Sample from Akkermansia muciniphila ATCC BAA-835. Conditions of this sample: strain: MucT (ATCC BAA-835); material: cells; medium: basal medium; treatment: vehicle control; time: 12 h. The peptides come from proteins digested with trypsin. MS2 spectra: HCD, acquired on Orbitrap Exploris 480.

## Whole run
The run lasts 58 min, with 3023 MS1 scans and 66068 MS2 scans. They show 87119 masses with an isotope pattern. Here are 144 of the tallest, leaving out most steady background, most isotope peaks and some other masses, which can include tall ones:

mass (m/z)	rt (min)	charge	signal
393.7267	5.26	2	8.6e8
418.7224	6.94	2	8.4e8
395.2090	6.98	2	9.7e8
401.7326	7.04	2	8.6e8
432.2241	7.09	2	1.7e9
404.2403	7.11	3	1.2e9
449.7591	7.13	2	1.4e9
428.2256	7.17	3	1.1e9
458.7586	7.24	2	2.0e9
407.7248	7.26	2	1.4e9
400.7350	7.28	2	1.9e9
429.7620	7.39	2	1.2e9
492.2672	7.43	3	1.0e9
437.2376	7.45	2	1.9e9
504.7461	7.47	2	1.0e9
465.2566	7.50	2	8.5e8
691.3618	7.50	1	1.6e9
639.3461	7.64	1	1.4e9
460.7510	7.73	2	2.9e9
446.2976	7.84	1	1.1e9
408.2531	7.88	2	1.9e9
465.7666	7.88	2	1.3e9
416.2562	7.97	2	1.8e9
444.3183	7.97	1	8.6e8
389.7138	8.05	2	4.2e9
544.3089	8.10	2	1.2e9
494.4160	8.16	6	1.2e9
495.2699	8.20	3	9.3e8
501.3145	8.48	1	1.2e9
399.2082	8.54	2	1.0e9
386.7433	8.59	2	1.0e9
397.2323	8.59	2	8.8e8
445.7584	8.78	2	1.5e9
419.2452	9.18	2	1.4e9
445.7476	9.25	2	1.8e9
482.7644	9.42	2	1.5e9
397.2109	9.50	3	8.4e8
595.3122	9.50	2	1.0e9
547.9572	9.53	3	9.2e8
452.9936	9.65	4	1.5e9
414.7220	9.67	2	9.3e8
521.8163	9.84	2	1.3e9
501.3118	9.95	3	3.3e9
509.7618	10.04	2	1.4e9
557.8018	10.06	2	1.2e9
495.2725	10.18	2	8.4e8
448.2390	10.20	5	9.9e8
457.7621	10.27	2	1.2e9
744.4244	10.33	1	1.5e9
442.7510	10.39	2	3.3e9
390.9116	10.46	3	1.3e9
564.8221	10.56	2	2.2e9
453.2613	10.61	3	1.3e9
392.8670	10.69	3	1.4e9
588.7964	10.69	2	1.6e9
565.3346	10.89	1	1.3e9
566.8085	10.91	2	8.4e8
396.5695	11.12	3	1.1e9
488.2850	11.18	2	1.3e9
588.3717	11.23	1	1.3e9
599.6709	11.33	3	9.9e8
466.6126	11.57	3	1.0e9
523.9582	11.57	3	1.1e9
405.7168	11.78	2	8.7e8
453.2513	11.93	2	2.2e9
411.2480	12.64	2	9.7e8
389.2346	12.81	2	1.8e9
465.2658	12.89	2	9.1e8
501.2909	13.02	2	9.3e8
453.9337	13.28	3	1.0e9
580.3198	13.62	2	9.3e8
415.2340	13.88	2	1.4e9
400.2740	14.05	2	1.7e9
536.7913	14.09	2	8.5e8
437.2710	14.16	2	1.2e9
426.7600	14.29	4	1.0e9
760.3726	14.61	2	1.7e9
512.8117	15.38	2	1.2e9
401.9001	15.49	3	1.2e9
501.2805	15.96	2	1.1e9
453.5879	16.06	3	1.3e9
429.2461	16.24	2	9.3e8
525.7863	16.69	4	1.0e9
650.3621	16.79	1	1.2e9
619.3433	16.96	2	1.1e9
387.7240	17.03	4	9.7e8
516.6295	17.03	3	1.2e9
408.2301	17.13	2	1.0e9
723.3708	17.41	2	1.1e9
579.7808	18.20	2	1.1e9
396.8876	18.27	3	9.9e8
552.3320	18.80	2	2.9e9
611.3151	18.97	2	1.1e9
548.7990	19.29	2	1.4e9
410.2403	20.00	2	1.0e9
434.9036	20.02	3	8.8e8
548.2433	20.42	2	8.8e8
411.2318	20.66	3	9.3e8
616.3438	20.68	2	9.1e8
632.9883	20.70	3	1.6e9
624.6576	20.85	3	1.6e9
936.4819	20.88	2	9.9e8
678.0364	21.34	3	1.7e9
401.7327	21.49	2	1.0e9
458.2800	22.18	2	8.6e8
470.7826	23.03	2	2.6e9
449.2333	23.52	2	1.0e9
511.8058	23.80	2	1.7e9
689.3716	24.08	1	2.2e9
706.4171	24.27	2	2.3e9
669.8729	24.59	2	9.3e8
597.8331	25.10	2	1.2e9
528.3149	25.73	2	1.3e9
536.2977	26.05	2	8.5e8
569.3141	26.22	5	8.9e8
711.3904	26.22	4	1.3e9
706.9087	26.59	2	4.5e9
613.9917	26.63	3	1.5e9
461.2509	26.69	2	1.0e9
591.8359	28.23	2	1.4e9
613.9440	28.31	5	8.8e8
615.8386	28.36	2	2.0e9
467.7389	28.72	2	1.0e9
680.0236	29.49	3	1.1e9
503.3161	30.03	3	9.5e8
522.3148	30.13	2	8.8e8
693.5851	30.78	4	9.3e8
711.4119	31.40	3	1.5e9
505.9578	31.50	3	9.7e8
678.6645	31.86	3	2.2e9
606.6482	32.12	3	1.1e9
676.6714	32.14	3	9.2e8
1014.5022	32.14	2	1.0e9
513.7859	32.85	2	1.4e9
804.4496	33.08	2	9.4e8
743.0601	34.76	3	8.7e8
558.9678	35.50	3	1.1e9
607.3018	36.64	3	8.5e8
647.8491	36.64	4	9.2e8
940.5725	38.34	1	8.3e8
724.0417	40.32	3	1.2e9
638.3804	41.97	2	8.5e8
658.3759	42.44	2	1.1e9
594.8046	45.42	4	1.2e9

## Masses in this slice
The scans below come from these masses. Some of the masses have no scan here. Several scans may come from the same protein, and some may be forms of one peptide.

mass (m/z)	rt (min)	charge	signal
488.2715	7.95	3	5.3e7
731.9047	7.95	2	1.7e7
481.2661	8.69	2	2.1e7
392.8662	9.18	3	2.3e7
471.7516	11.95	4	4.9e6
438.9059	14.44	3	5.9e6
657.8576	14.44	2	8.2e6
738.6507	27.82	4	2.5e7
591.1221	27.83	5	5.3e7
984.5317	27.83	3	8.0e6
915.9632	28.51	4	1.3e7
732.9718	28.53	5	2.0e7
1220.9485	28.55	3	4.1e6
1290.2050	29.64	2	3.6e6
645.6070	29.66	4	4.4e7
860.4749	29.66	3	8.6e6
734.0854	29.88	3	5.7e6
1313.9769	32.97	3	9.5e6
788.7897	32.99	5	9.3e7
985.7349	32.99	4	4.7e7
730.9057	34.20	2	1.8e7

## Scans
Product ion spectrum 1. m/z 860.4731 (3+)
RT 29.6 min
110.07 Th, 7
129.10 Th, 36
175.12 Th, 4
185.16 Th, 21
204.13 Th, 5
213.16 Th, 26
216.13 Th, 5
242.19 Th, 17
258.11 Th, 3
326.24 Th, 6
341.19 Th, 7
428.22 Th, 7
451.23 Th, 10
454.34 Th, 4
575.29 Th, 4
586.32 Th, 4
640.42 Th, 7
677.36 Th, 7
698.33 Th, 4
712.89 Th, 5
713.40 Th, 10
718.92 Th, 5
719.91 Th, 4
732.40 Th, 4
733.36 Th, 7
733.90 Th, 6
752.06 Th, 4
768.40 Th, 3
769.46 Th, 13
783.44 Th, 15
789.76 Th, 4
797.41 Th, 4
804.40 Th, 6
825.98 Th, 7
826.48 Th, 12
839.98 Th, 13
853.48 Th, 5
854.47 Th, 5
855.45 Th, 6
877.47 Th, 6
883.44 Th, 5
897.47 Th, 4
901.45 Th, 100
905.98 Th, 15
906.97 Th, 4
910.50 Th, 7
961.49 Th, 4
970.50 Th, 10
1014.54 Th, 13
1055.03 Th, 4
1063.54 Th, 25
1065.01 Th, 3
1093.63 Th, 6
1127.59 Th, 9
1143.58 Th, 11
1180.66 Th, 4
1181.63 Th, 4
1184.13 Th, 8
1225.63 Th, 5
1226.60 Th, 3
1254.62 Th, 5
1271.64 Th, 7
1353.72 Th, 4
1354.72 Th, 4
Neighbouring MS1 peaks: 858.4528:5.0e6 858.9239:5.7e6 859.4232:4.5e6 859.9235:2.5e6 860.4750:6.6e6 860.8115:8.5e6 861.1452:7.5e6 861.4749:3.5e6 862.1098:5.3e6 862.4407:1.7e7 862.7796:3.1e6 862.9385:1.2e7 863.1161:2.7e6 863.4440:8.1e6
Fragment matches: y2 = 204.13; y3 = 341.19; y4 = 428.22; y5 = 575.29; y7 = 733.36; y8 = 804.40; y9 = 901.45; y9 2+ = 451.23; y10 = 1014.54; y11 = 1143.58; y12 = 1271.64; y17 2+ = 877.47; y18 2+ = 905.98; y19 2+ = 970.50; y20 2+ = 1063.54; y21 2+ = 1127.59; y21 3+ = 752.06; y22 2+ = 1184.13; y22 3+ = 789.76; b2 = 213.16; b3 = 326.24; b4 = 454.34; b5 = 640.42; b6 = 769.46; b7 = 826.48; b10 = 1093.63; b13 2+ = 718.92; b14 2+ = 783.44; b15 2+ = 839.98; y1-H2O = 129.10; y9-H2O = 883.44; y12-NH3 = 1254.62; y18-NH3 2+ = 897.47; y19-H2O 2+ = 961.49; y20-NH3 2+ = 1055.03; a2 = 185.16; p-H2O 3+ = 854.47; SK internal = 216.13; LK internal = 242.19; QE internal = 258.11; imm. H = 110.07
Interpretation: LVLKWEGPGLSKQEIPASAFSHGK
Confidence in the match: confident

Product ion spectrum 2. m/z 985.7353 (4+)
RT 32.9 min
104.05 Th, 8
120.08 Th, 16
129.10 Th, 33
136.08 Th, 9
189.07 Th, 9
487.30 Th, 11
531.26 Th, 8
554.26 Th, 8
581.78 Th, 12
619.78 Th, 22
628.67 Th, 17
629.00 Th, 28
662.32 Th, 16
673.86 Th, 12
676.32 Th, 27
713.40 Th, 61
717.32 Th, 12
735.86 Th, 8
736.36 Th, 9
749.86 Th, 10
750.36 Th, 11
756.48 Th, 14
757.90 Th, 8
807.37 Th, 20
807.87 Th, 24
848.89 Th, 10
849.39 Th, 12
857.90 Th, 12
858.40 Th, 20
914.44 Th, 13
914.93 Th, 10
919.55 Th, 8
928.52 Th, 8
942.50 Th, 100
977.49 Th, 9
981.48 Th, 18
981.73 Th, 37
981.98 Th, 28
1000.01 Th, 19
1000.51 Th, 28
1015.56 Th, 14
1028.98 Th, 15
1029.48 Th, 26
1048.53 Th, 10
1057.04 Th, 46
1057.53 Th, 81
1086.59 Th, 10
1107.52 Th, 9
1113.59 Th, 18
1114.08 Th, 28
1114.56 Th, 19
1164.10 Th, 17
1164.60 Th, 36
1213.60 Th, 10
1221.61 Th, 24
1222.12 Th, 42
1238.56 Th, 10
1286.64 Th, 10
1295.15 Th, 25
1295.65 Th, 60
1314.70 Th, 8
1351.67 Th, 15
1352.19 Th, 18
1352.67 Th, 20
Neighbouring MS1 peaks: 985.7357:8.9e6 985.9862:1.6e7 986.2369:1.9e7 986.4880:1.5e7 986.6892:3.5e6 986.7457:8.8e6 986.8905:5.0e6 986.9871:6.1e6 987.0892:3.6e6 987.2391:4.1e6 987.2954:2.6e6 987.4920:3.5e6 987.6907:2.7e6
Fragment matches: y4 = 487.30; y6 = 713.40; y8 = 928.52; y9 = 1015.56; y10 = 1086.59; y12 = 1314.70; y17 2+ = 942.50; y17 3+ = 628.67; y18 2+ = 1000.01; y19 2+ = 1057.04; y21 2+ = 1164.10; y22 2+ = 1221.61; y23 2+ = 1295.15; b2 = 189.07; b5 = 531.26; b7 = 717.32; b10 = 1107.52; b10 2+ = 554.26; b11 = 1238.56; b11 2+ = 619.78; b12 2+ = 676.32; b13 2+ = 749.86; b14 2+ = 807.37; b15 2+ = 857.90; b16 2+ = 914.44; b18 2+ = 1028.98; y23-NH3 2+ = 1286.64; b15-H2O 2+ = 848.89; p-NH3 4+ = 981.48; imm. M = 104.05; imm. F = 120.08; y17 3+ isotope = 629.00; b13 2+ isotope = 750.36; b14 2+ isotope = 807.87; b15-H2O 2+ isotope = 849.39; b15 2+ isotope = 858.40; p-NH3 4+ isotope = 981.73; p-NH3 4+ 2nd isotope = 981.98; y18 2+ isotope = 1000.51; b18 2+ isotope = 1029.48; y21 2+ isotope = 1164.60; y22 2+ isotope = 1222.12; y23 2+ isotope = 1295.65
Interpretation: MGVKDADKDFMIFDTLNDPQESKDLASSKPELQAR
Confidence in the match: confident

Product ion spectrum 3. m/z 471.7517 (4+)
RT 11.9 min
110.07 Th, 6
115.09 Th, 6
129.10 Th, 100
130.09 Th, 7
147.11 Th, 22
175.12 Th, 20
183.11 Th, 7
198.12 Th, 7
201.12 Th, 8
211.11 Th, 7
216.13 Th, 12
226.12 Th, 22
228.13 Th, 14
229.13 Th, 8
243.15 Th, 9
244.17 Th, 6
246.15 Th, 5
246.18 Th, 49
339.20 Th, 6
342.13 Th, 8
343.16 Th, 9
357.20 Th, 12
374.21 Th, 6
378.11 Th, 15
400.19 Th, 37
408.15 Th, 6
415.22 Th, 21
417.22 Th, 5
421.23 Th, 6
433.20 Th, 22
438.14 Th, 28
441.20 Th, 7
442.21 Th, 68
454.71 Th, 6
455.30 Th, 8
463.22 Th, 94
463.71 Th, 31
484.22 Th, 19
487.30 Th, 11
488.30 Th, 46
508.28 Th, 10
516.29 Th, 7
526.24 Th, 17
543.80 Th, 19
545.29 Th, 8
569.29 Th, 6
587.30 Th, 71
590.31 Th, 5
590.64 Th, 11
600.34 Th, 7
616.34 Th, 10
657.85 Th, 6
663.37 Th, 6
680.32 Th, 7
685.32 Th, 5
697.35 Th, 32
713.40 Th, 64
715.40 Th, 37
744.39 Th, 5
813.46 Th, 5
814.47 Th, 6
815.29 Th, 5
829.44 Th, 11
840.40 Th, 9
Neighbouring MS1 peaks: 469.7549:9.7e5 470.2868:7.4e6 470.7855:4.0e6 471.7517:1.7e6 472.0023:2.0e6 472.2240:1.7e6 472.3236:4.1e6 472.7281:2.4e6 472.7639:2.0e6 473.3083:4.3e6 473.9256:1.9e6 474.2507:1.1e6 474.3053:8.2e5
Fragment matches: y1 = 175.12; y2 = 246.15; y3 = 374.21; y4 = 487.30; y5 = 616.34; y6 = 713.40; y6 2+ = 357.20; y9 2+ = 508.28; y10 2+ = 543.80; y11 2+ = 600.34; y12 2+ = 657.85; b2 = 226.12; b6 = 685.32; b6 2+ = 343.16; y2-NH3 = 229.13; a2 = 198.12
Interpretation: PQESKDLASSKPELQAR
Confidence in the match: confident

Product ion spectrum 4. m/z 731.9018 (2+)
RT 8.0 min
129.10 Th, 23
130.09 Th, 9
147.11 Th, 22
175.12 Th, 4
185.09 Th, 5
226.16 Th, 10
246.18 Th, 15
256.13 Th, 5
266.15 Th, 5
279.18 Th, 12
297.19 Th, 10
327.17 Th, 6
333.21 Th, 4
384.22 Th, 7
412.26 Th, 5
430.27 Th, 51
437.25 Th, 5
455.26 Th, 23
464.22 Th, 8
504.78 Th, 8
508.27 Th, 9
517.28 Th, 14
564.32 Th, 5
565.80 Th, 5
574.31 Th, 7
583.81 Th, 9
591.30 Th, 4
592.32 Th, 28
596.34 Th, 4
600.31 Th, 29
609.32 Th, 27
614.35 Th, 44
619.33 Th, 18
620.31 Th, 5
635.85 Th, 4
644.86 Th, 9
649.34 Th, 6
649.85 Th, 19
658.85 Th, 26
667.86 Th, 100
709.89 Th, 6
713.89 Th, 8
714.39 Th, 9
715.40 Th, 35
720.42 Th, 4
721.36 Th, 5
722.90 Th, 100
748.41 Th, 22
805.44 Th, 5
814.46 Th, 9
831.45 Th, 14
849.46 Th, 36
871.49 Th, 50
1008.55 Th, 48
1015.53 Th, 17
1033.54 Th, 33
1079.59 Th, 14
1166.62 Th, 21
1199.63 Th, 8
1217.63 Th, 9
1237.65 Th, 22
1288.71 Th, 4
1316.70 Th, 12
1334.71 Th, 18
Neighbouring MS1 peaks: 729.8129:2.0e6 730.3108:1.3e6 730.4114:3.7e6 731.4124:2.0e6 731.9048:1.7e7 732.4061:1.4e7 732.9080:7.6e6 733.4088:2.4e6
Fragment matches: y1 = 147.11; y2 = 246.18; y3 = 333.21; y4 = 430.27; y6 = 614.35; y7 = 715.40; y8 = 814.46; y9 = 871.49; y10 = 1008.55; y10 2+ = 504.78; y11 = 1079.59; y12 = 1166.62; y12 2+ = 583.81; y13 = 1237.65; y13 2+ = 619.33; y14 = 1334.71; y14 2+ = 667.86; b2 = 226.16; b3 = 297.19; b4 = 384.22; b5 = 455.26; b6 = 592.32; b7 = 649.34; b8 = 748.41; b9 = 849.46; b11 = 1033.54; b11 2+ = 517.28; b12 2+ = 565.80; b13 = 1217.63; b13 2+ = 609.32; b14 = 1316.70; b14 2+ = 658.85; y1-H2O = 129.10; y1-NH3 = 130.09; y4-H2O = 412.26; y6-H2O = 596.34; b3-H2O = 279.18; b5-H2O = 437.25; b6-H2O = 574.31; b9-H2O = 831.45; b11-H2O = 1015.53; b11-H2O 2+ = 508.27; b13-H2O = 1199.63; b13-H2O 2+ = 600.31; b14-H2O 2+ = 649.85; a6 = 564.32; a8 = 720.42; p-H2O 2+ = 722.90; PS internal = 185.09; PAS internal = 256.13; PASA internal = 327.17; PASAH internal = 464.22
Interpretation: KPASAHGVTPSPSVK
Confidence in the match: probable

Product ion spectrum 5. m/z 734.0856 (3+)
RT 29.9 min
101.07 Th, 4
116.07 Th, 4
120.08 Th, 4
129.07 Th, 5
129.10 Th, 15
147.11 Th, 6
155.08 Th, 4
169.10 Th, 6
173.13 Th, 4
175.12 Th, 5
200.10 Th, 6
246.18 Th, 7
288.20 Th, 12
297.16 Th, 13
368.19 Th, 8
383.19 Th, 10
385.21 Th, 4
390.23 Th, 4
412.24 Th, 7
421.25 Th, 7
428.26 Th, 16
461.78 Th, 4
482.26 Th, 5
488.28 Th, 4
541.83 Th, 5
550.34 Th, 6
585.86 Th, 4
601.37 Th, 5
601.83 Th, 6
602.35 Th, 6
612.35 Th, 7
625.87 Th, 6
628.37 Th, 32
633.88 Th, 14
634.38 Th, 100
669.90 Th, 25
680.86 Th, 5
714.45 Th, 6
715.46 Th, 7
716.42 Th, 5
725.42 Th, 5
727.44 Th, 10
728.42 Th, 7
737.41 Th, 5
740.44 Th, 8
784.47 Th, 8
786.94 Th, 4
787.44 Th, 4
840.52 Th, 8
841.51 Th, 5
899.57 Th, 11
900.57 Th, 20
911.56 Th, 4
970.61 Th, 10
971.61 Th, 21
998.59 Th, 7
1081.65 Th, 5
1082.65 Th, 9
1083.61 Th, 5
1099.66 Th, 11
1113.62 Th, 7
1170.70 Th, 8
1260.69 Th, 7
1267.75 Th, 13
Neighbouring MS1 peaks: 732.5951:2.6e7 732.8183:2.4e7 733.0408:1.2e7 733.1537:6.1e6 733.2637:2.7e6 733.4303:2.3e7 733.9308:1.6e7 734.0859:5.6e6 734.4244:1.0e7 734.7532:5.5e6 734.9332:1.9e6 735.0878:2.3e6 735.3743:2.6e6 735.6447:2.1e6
Fragment matches: y1 = 147.11; y2 = 246.18; y6 = 628.37; y7 = 727.44; y8 = 840.52; y9 = 911.56; y10 = 998.59; y11 = 1113.62; y12 = 1260.69; b4 = 428.26; b6 = 612.35; b7 = 740.44; b8 2+ = 421.25; b11 2+ = 601.83; b13 2+ = 680.86; b14 2+ = 737.41; b15 2+ = 786.94; y1-H2O = 129.10; b8-H2O 2+ = 412.24; b9-H2O 2+ = 461.78; PAVD internal = 383.19; SLPS internal = 385.21; PAVDV internal = 482.26; imm. F = 120.08; b15 2+ isotope = 787.44
Interpretation: RASLPSKTVFDSALVPAVDVK
Confidence in the match: confident

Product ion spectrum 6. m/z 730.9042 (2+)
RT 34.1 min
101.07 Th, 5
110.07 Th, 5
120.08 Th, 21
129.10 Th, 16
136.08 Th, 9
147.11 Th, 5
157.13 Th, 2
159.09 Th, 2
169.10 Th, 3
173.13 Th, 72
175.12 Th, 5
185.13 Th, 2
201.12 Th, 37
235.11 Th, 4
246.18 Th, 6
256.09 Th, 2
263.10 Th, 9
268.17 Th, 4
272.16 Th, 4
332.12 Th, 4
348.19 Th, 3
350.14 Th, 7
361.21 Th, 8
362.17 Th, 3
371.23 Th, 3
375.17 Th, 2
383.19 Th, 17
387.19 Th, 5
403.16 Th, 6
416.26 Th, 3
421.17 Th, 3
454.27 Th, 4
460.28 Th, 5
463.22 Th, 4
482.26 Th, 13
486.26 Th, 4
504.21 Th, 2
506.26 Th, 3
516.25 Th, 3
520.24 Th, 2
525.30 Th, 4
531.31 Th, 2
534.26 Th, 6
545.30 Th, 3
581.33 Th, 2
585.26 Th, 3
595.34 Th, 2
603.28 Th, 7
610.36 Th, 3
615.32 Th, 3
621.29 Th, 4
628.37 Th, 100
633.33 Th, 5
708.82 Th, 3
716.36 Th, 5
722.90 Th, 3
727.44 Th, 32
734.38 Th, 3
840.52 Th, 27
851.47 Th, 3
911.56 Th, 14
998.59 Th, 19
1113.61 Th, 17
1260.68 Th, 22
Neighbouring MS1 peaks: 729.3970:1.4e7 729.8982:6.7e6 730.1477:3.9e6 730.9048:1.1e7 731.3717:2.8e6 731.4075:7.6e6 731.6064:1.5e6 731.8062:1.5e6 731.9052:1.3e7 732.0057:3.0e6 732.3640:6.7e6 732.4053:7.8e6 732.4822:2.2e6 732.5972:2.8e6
Relative to scan 5, this peptide measures about 739.44 Da lighter. Shared peaks include scan 5's y2, y6, y7, y8, y9, y10, y11 and y12.
Fragment matches: y1 = 147.11; y2 = 246.18; y3 = 361.21; y4 = 460.28; y5 = 531.31; y6 = 628.37; y7 = 727.44; y8 = 840.52; y9 = 911.56; y10 = 998.59; y11 = 1113.61; y12 = 1260.68; b2 = 201.12; b3 = 348.19; b4 = 463.22; b6 = 621.29; b7 = 734.38; y1-H2O = 129.10; y6-H2O = 610.36; b6-H2O = 603.28; b7-H2O = 716.36; a2 = 173.13; AL-CO internal = 157.13; PA internal = 169.10; AL internal = 185.13; FD-CO internal = 235.11; FD internal = 263.10; VPA internal = 268.17; SAL internal = 272.16; FDS-H2O internal = 332.12; FDS internal = 350.14; SALV internal = 371.23; PAVD internal = 383.19; DSAL internal = 387.19; FDSA internal = 421.17; PAVDV internal = 482.26; imm. F = 120.08
Interpretation: TVFDSALVPAVDVK
Confidence in the match: confident

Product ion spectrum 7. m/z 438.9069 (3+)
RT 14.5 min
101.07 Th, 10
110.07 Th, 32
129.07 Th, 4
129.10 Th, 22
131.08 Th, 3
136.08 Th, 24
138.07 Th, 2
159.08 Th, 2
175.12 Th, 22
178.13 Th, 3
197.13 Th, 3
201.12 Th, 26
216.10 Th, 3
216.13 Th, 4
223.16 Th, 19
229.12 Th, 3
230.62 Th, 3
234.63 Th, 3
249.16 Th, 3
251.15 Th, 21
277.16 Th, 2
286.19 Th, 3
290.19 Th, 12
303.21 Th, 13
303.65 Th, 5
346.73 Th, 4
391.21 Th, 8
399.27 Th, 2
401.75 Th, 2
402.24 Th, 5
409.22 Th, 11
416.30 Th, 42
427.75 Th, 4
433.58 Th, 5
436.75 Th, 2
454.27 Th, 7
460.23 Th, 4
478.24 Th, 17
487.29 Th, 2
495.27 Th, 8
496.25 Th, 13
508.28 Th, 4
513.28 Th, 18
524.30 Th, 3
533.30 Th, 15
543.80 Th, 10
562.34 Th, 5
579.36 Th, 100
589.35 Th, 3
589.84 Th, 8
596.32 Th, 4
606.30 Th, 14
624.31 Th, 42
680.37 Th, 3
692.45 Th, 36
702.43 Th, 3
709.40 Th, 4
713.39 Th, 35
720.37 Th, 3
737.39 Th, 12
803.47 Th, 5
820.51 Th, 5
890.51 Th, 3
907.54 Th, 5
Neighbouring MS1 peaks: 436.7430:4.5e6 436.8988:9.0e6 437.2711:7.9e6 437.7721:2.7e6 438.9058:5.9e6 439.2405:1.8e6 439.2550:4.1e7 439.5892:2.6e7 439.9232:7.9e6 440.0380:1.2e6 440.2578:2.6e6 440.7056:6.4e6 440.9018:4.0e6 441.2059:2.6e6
Relative to scan 3, the neutral mass is about 569.28 Da lighter. The peaks in common include that scan's y1, y4, y6, y9 2+ and y10 2+.
Fragment matches: y1 = 175.12; y4 = 487.29; y6 = 713.39; y9 2+ = 508.28; y10 2+ = 543.80; b2 = 229.12; a2 = 201.12; imm. Q = 101.07
Interpretation: DLASSKPELQAR
Confidence in the match: probable
Likely also present: HLGTSQIYLKR (3+, m/z 439.26): b2 = 251.15; y2 = 303.21; b4 = 409.22; y3 = 416.30; b5 = 496.25; y4 = 579.36; b6 = 624.31; y5 = 692.45; b7 = 737.39; y7 = 907.54

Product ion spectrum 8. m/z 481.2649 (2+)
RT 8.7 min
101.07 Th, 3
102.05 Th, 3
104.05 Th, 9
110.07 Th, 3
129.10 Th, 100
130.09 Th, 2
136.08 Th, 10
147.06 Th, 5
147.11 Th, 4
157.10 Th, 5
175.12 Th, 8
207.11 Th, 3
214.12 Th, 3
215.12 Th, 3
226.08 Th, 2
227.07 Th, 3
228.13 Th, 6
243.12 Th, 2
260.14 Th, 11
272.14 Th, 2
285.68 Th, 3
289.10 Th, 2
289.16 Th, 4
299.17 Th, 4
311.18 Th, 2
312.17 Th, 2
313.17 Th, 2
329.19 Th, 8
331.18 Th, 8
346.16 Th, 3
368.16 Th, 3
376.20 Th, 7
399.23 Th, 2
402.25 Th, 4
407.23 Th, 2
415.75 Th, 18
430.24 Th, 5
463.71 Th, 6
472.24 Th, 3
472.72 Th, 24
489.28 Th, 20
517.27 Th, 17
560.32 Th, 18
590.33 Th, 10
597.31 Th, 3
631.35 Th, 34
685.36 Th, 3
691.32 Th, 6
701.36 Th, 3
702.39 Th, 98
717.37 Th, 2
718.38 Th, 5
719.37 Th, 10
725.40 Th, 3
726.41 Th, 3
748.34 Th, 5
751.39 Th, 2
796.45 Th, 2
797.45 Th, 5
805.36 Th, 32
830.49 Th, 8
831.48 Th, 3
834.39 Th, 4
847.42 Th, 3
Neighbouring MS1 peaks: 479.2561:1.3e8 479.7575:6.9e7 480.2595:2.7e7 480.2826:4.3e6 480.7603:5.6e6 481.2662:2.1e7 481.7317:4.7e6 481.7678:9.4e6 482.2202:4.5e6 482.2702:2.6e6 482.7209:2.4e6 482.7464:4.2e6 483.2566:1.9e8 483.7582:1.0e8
Fragment matches: y1 = 175.12; y2 = 289.16; y3 = 376.20; y4 = 489.28; y5 = 560.32; y6 = 631.35; y7 = 702.39; y8 = 830.49; y8 2+ = 415.75; b2 = 260.14; b3 = 331.18; y2-NH3 = 272.14; y7-NH3 = 685.36; y8-NH3 2+ = 407.23; b2-NH3 = 243.12; b3-H2O = 313.17; AAA internal = 214.12; imm. M = 104.05
Interpretation: MKAAALSNR
Confidence in the match: confident

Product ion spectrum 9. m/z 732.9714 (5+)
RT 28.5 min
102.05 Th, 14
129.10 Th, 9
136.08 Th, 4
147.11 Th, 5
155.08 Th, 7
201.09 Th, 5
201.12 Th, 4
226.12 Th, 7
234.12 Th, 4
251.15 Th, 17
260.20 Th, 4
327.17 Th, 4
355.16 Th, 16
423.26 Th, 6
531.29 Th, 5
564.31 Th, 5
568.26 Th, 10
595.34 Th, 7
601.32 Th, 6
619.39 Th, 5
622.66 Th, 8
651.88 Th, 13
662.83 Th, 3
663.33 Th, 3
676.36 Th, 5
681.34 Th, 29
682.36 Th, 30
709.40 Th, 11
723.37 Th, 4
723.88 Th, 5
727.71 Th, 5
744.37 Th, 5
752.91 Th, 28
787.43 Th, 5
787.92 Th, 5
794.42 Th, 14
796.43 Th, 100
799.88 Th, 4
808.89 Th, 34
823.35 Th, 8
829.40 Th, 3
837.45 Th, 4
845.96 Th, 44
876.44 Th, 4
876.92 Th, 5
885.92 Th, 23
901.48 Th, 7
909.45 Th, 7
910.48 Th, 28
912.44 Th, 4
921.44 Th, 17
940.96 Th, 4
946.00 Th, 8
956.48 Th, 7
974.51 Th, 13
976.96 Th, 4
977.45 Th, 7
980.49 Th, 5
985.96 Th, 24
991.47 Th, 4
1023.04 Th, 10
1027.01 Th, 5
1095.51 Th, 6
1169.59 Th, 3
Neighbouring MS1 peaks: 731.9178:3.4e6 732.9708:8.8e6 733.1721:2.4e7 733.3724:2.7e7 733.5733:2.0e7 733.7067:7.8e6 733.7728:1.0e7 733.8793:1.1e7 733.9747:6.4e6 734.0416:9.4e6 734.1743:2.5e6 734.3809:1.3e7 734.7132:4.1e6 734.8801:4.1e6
Fragment matches: y1 = 147.11; y2 = 260.20; y3 = 423.26; y5 = 619.39; y10 2+ = 595.34; y11 2+ = 651.88; y12 2+ = 709.40; y13 2+ = 752.91; y14 2+ = 796.43; y14 3+ = 531.29; y15 2+ = 845.96; y15 3+ = 564.31; y16 2+ = 910.48; y17 2+ = 946.00; y18 2+ = 974.51; y19 2+ = 1023.04; y19 3+ = 682.36; y26 3+ = 956.48; b2 = 251.15; b5 = 568.26; b6 = 681.34; b7 = 794.42; b8 = 909.45; b9 = 980.49; b10 = 1095.51; b12 2+ = 662.83; b13 2+ = 744.37; b14 2+ = 808.89; b16 2+ = 885.92; b17 2+ = 921.44; b18 2+ = 985.96; y1-H2O = 129.10; y14-H2O 2+ = 787.43; y14-NH3 2+ = 787.92; y15-NH3 2+ = 837.45; y16-H2O 2+ = 901.48; b6-H2O = 663.33; b14-H2O 2+ = 799.88; b16-H2O 2+ = 876.92; b17-H2O 2+ = 912.44; b18-H2O 2+ = 976.96; b18-NH3 2+ = 977.45; PG internal = 155.08; AE internal = 201.09; PGA internal = 226.12; EPGA internal = 355.16; imm. E = 102.05; imm. Y = 136.08
Interpretation: LHGMELIDADKTYEPGAEVSSDLGDRKNPVYLK
Confidence in the match: confident

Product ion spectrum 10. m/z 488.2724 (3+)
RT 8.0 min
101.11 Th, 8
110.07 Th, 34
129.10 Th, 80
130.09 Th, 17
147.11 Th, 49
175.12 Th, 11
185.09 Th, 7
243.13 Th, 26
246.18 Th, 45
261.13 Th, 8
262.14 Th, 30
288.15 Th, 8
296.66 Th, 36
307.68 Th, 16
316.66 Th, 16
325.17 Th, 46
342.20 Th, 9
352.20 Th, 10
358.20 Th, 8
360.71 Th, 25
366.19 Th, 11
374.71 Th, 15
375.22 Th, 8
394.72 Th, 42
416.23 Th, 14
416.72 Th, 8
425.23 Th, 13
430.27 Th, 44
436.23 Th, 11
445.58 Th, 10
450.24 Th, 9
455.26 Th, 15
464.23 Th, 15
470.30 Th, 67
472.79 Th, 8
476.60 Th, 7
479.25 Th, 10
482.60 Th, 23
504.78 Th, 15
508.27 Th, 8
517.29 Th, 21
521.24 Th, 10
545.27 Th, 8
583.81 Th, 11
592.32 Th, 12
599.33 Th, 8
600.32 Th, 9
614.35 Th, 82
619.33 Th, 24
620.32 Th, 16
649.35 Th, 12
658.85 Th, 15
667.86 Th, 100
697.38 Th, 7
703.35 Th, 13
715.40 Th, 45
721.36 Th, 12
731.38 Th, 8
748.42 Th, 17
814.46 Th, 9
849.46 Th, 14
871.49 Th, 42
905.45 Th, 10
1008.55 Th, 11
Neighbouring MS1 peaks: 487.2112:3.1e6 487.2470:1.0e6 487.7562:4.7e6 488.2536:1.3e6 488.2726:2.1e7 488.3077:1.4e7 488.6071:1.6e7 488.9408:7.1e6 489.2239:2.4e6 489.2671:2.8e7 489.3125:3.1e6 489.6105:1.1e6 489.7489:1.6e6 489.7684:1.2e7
The same neutral mass as scan 4, at another charge and at about the same time. Shared peaks include scan 4's y6, y7, y9, y10, y10 2+, y12 2+, y13 2+ and y14 2+.
Fragment matches: y1 = 147.11; y2 = 246.18; y4 = 430.27; y6 = 614.35; y6 2+ = 307.68; y7 = 715.40; y7 2+ = 358.20; y9 = 871.49; y10 = 1008.55; y10 2+ = 504.78; y12 2+ = 583.81; y13 2+ = 619.33; y14 2+ = 667.86; y14 3+ = 445.58; b5 = 455.26; b6 = 592.32; b6 2+ = 296.66; b7 = 649.35; b7 2+ = 325.17; b8 = 748.42; b8 2+ = 374.71; b9 = 849.46; b9 2+ = 425.23; b14 2+ = 658.85; y1-H2O = 129.10; y1-NH3 = 130.09; y7-H2O = 697.38; b6-NH3 2+ = 288.15; b7-NH3 2+ = 316.66; b9-H2O 2+ = 416.23; b9-NH3 2+ = 416.72; b11-H2O 2+ = 508.27; b13-H2O 2+ = 600.32; a1 = 101.11; p-NH3 3+ = 482.60; PS internal = 185.09; PASAH internal = 464.23; imm. H = 110.07
Interpretation: KPASAHGVTPSPSVK
Confidence in the match: confident

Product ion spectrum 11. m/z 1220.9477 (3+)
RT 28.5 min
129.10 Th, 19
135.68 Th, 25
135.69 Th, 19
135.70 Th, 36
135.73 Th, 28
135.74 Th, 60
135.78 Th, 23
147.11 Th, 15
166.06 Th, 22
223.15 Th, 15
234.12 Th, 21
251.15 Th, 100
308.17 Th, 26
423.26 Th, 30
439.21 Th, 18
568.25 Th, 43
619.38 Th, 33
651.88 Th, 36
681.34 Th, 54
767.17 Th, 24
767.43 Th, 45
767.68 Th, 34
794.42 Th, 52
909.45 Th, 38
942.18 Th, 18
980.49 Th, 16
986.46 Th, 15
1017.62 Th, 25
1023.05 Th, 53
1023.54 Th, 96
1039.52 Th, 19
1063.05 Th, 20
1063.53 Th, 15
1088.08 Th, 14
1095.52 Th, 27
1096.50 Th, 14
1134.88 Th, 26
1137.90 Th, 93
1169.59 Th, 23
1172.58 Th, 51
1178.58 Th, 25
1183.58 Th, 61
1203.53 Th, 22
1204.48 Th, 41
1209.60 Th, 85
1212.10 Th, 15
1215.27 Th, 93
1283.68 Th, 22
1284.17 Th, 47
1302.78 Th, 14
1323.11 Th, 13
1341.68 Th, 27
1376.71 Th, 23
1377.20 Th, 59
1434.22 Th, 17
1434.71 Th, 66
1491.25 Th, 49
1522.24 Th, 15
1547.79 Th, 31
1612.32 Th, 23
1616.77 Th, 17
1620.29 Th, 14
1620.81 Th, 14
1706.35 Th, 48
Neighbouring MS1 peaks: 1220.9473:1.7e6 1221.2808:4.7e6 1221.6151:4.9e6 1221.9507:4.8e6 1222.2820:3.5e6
The same neutral mass as scan 9, at another charge and at about the same time. The peaks in common include that scan's b7, b8, b9, b10, y1, y3, y5 and y11 2+.
Fragment matches: y1 = 147.11; y3 = 423.26; y5 = 619.38; y8 = 1017.62; y11 2+ = 651.88; y26 2+ = 1434.22; b2 = 251.15; b3 = 308.17; b4 = 439.21; b5 = 568.25; b6 = 681.34; b7 = 794.42; b8 = 909.45; b9 = 980.49; b10 = 1095.52; b14 = 1616.77; y1-H2O = 129.10; a2 = 223.15; p-NH3 3+ = 1215.27
Interpretation: LHGMELIDADKTYEPGAEVSSDLGDRKNPVYLK
Confidence in the match: probable

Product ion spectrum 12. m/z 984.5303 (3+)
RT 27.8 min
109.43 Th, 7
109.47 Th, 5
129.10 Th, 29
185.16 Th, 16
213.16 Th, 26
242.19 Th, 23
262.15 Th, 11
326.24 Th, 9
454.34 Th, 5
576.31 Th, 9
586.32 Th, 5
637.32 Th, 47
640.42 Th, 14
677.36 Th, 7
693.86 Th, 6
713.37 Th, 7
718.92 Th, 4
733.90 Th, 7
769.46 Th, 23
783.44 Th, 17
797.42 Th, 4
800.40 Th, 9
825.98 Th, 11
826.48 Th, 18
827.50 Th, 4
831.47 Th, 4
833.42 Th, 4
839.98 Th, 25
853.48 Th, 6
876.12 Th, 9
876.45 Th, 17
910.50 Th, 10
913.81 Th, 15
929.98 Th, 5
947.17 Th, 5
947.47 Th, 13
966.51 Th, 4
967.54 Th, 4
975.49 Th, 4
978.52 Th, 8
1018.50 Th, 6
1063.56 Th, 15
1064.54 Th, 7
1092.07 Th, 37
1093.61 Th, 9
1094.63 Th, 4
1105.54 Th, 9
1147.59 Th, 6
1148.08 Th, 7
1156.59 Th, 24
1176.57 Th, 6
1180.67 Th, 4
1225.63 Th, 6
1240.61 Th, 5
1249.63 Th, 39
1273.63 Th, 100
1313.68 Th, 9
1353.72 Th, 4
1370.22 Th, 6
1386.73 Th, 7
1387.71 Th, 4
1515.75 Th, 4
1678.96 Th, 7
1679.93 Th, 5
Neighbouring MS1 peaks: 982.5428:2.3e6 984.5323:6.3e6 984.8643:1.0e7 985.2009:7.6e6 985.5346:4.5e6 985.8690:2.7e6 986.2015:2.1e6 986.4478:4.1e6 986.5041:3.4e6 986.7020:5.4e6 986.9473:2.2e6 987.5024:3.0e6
Compared with scan 1, this peptide measures about 372.17 Da heavier. Recurring here: that scan's b3, b4, b5, b6, b7, b13 2+, b14 2+ and b15 2+. Moved by the same mass: that scan's y2 to 576.31 (y5 here), y3 to 713.37 (y6 here), y4 to 800.40 (y7 here), y5 to 947.47 (y8 here), y7 to 1105.54 (y10 here).
Fragment matches: y2 = 262.15; y5 = 576.31; y6 = 713.37; y7 = 800.40; y8 = 947.47; y9 = 1018.50; y10 = 1105.54; y11 = 1176.57; y12 = 1273.63; y12 2+ = 637.32; y13 = 1386.73; y13 2+ = 693.86; y14 = 1515.75; y17 2+ = 929.98; y20 2+ = 1063.56; y21 2+ = 1092.07; y22 2+ = 1156.59; y23 2+ = 1249.63; y24 2+ = 1313.68; y25 2+ = 1370.22; y25 3+ = 913.81; b2 = 213.16; b3 = 326.24; b4 = 454.34; b5 = 640.42; b6 = 769.46; b7 = 826.48; b11 = 1180.67; b13 2+ = 718.92; b14 2+ = 783.44; b15 = 1678.96; b15 2+ = 839.98; b18 2+ = 967.54; y22-H2O 2+ = 1147.59; y22-NH3 2+ = 1148.08; y23-H2O 2+ = 1240.61; b15-NH3 2+ = 831.47; a2 = 185.16; p-H2O 3+ = 978.52; LK internal = 242.19
Interpretation: LVLKWEGPGLSKQEIPASAFSHGKESR
Confidence in the match: confident

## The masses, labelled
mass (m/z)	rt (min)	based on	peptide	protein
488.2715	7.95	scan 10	KPASAHGVTPSPSVK	Sulfatase (B2UNH7)
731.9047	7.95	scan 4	KPASAHGVTPSPSVK	Sulfatase (B2UNH7)
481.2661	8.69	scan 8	MKAAALSNR	Sulfatase (B2UNH7)
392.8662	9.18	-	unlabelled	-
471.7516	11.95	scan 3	PQESKDLASSKPELQAR	Sulfatase (B2UNH7)
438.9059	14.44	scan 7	DLASSKPELQAR	Sulfatase (B2UNH7)
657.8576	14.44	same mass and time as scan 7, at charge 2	DLASSKPELQAR	Sulfatase (B2UNH7)
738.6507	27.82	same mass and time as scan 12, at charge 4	LVLKWEGPGLSKQEIPASAFSHGKESR	Sulfatase (B2UNH7)
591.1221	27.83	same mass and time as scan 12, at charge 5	LVLKWEGPGLSKQEIPASAFSHGKESR	Sulfatase (B2UNH7)
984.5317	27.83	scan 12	LVLKWEGPGLSKQEIPASAFSHGKESR	Sulfatase (B2UNH7)
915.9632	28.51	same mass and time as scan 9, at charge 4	LHGMELIDADKTYEPGAEVSSDLGDRKNPVYLK	Sulfatase (B2UNH7)
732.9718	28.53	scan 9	LHGMELIDADKTYEPGAEVSSDLGDRKNPVYLK	Sulfatase (B2UNH7)
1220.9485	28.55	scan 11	LHGMELIDADKTYEPGAEVSSDLGDRKNPVYLK	Sulfatase (B2UNH7)
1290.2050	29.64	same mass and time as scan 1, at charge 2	LVLKWEGPGLSKQEIPASAFSHGK	Sulfatase (B2UNH7)
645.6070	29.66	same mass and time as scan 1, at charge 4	LVLKWEGPGLSKQEIPASAFSHGK	Sulfatase (B2UNH7)
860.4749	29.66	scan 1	LVLKWEGPGLSKQEIPASAFSHGK	Sulfatase (B2UNH7)
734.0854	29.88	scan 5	RASLPSKTVFDSALVPAVDVK	Sulfatase (B2UNH7)
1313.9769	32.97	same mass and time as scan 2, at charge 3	MGVKDADKDFMIFDTLNDPQESKDLASSKPELQAR	Sulfatase (B2UNH7)
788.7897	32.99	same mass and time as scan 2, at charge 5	MGVKDADKDFMIFDTLNDPQESKDLASSKPELQAR	Sulfatase (B2UNH7)
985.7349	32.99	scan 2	MGVKDADKDFMIFDTLNDPQESKDLASSKPELQAR	Sulfatase (B2UNH7)
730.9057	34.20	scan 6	TVFDSALVPAVDVK	Sulfatase (B2UNH7)

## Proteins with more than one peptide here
- Scans 1, 2, 3, 4, 5, 6, 7, 8, 9, 10, 11 and 12: 10 peptides of Sulfatase (Amuc_0451, B2UNH7). These scans cover residues 495-559, 586-600, 641-673 and 693-719 of its 719 residues.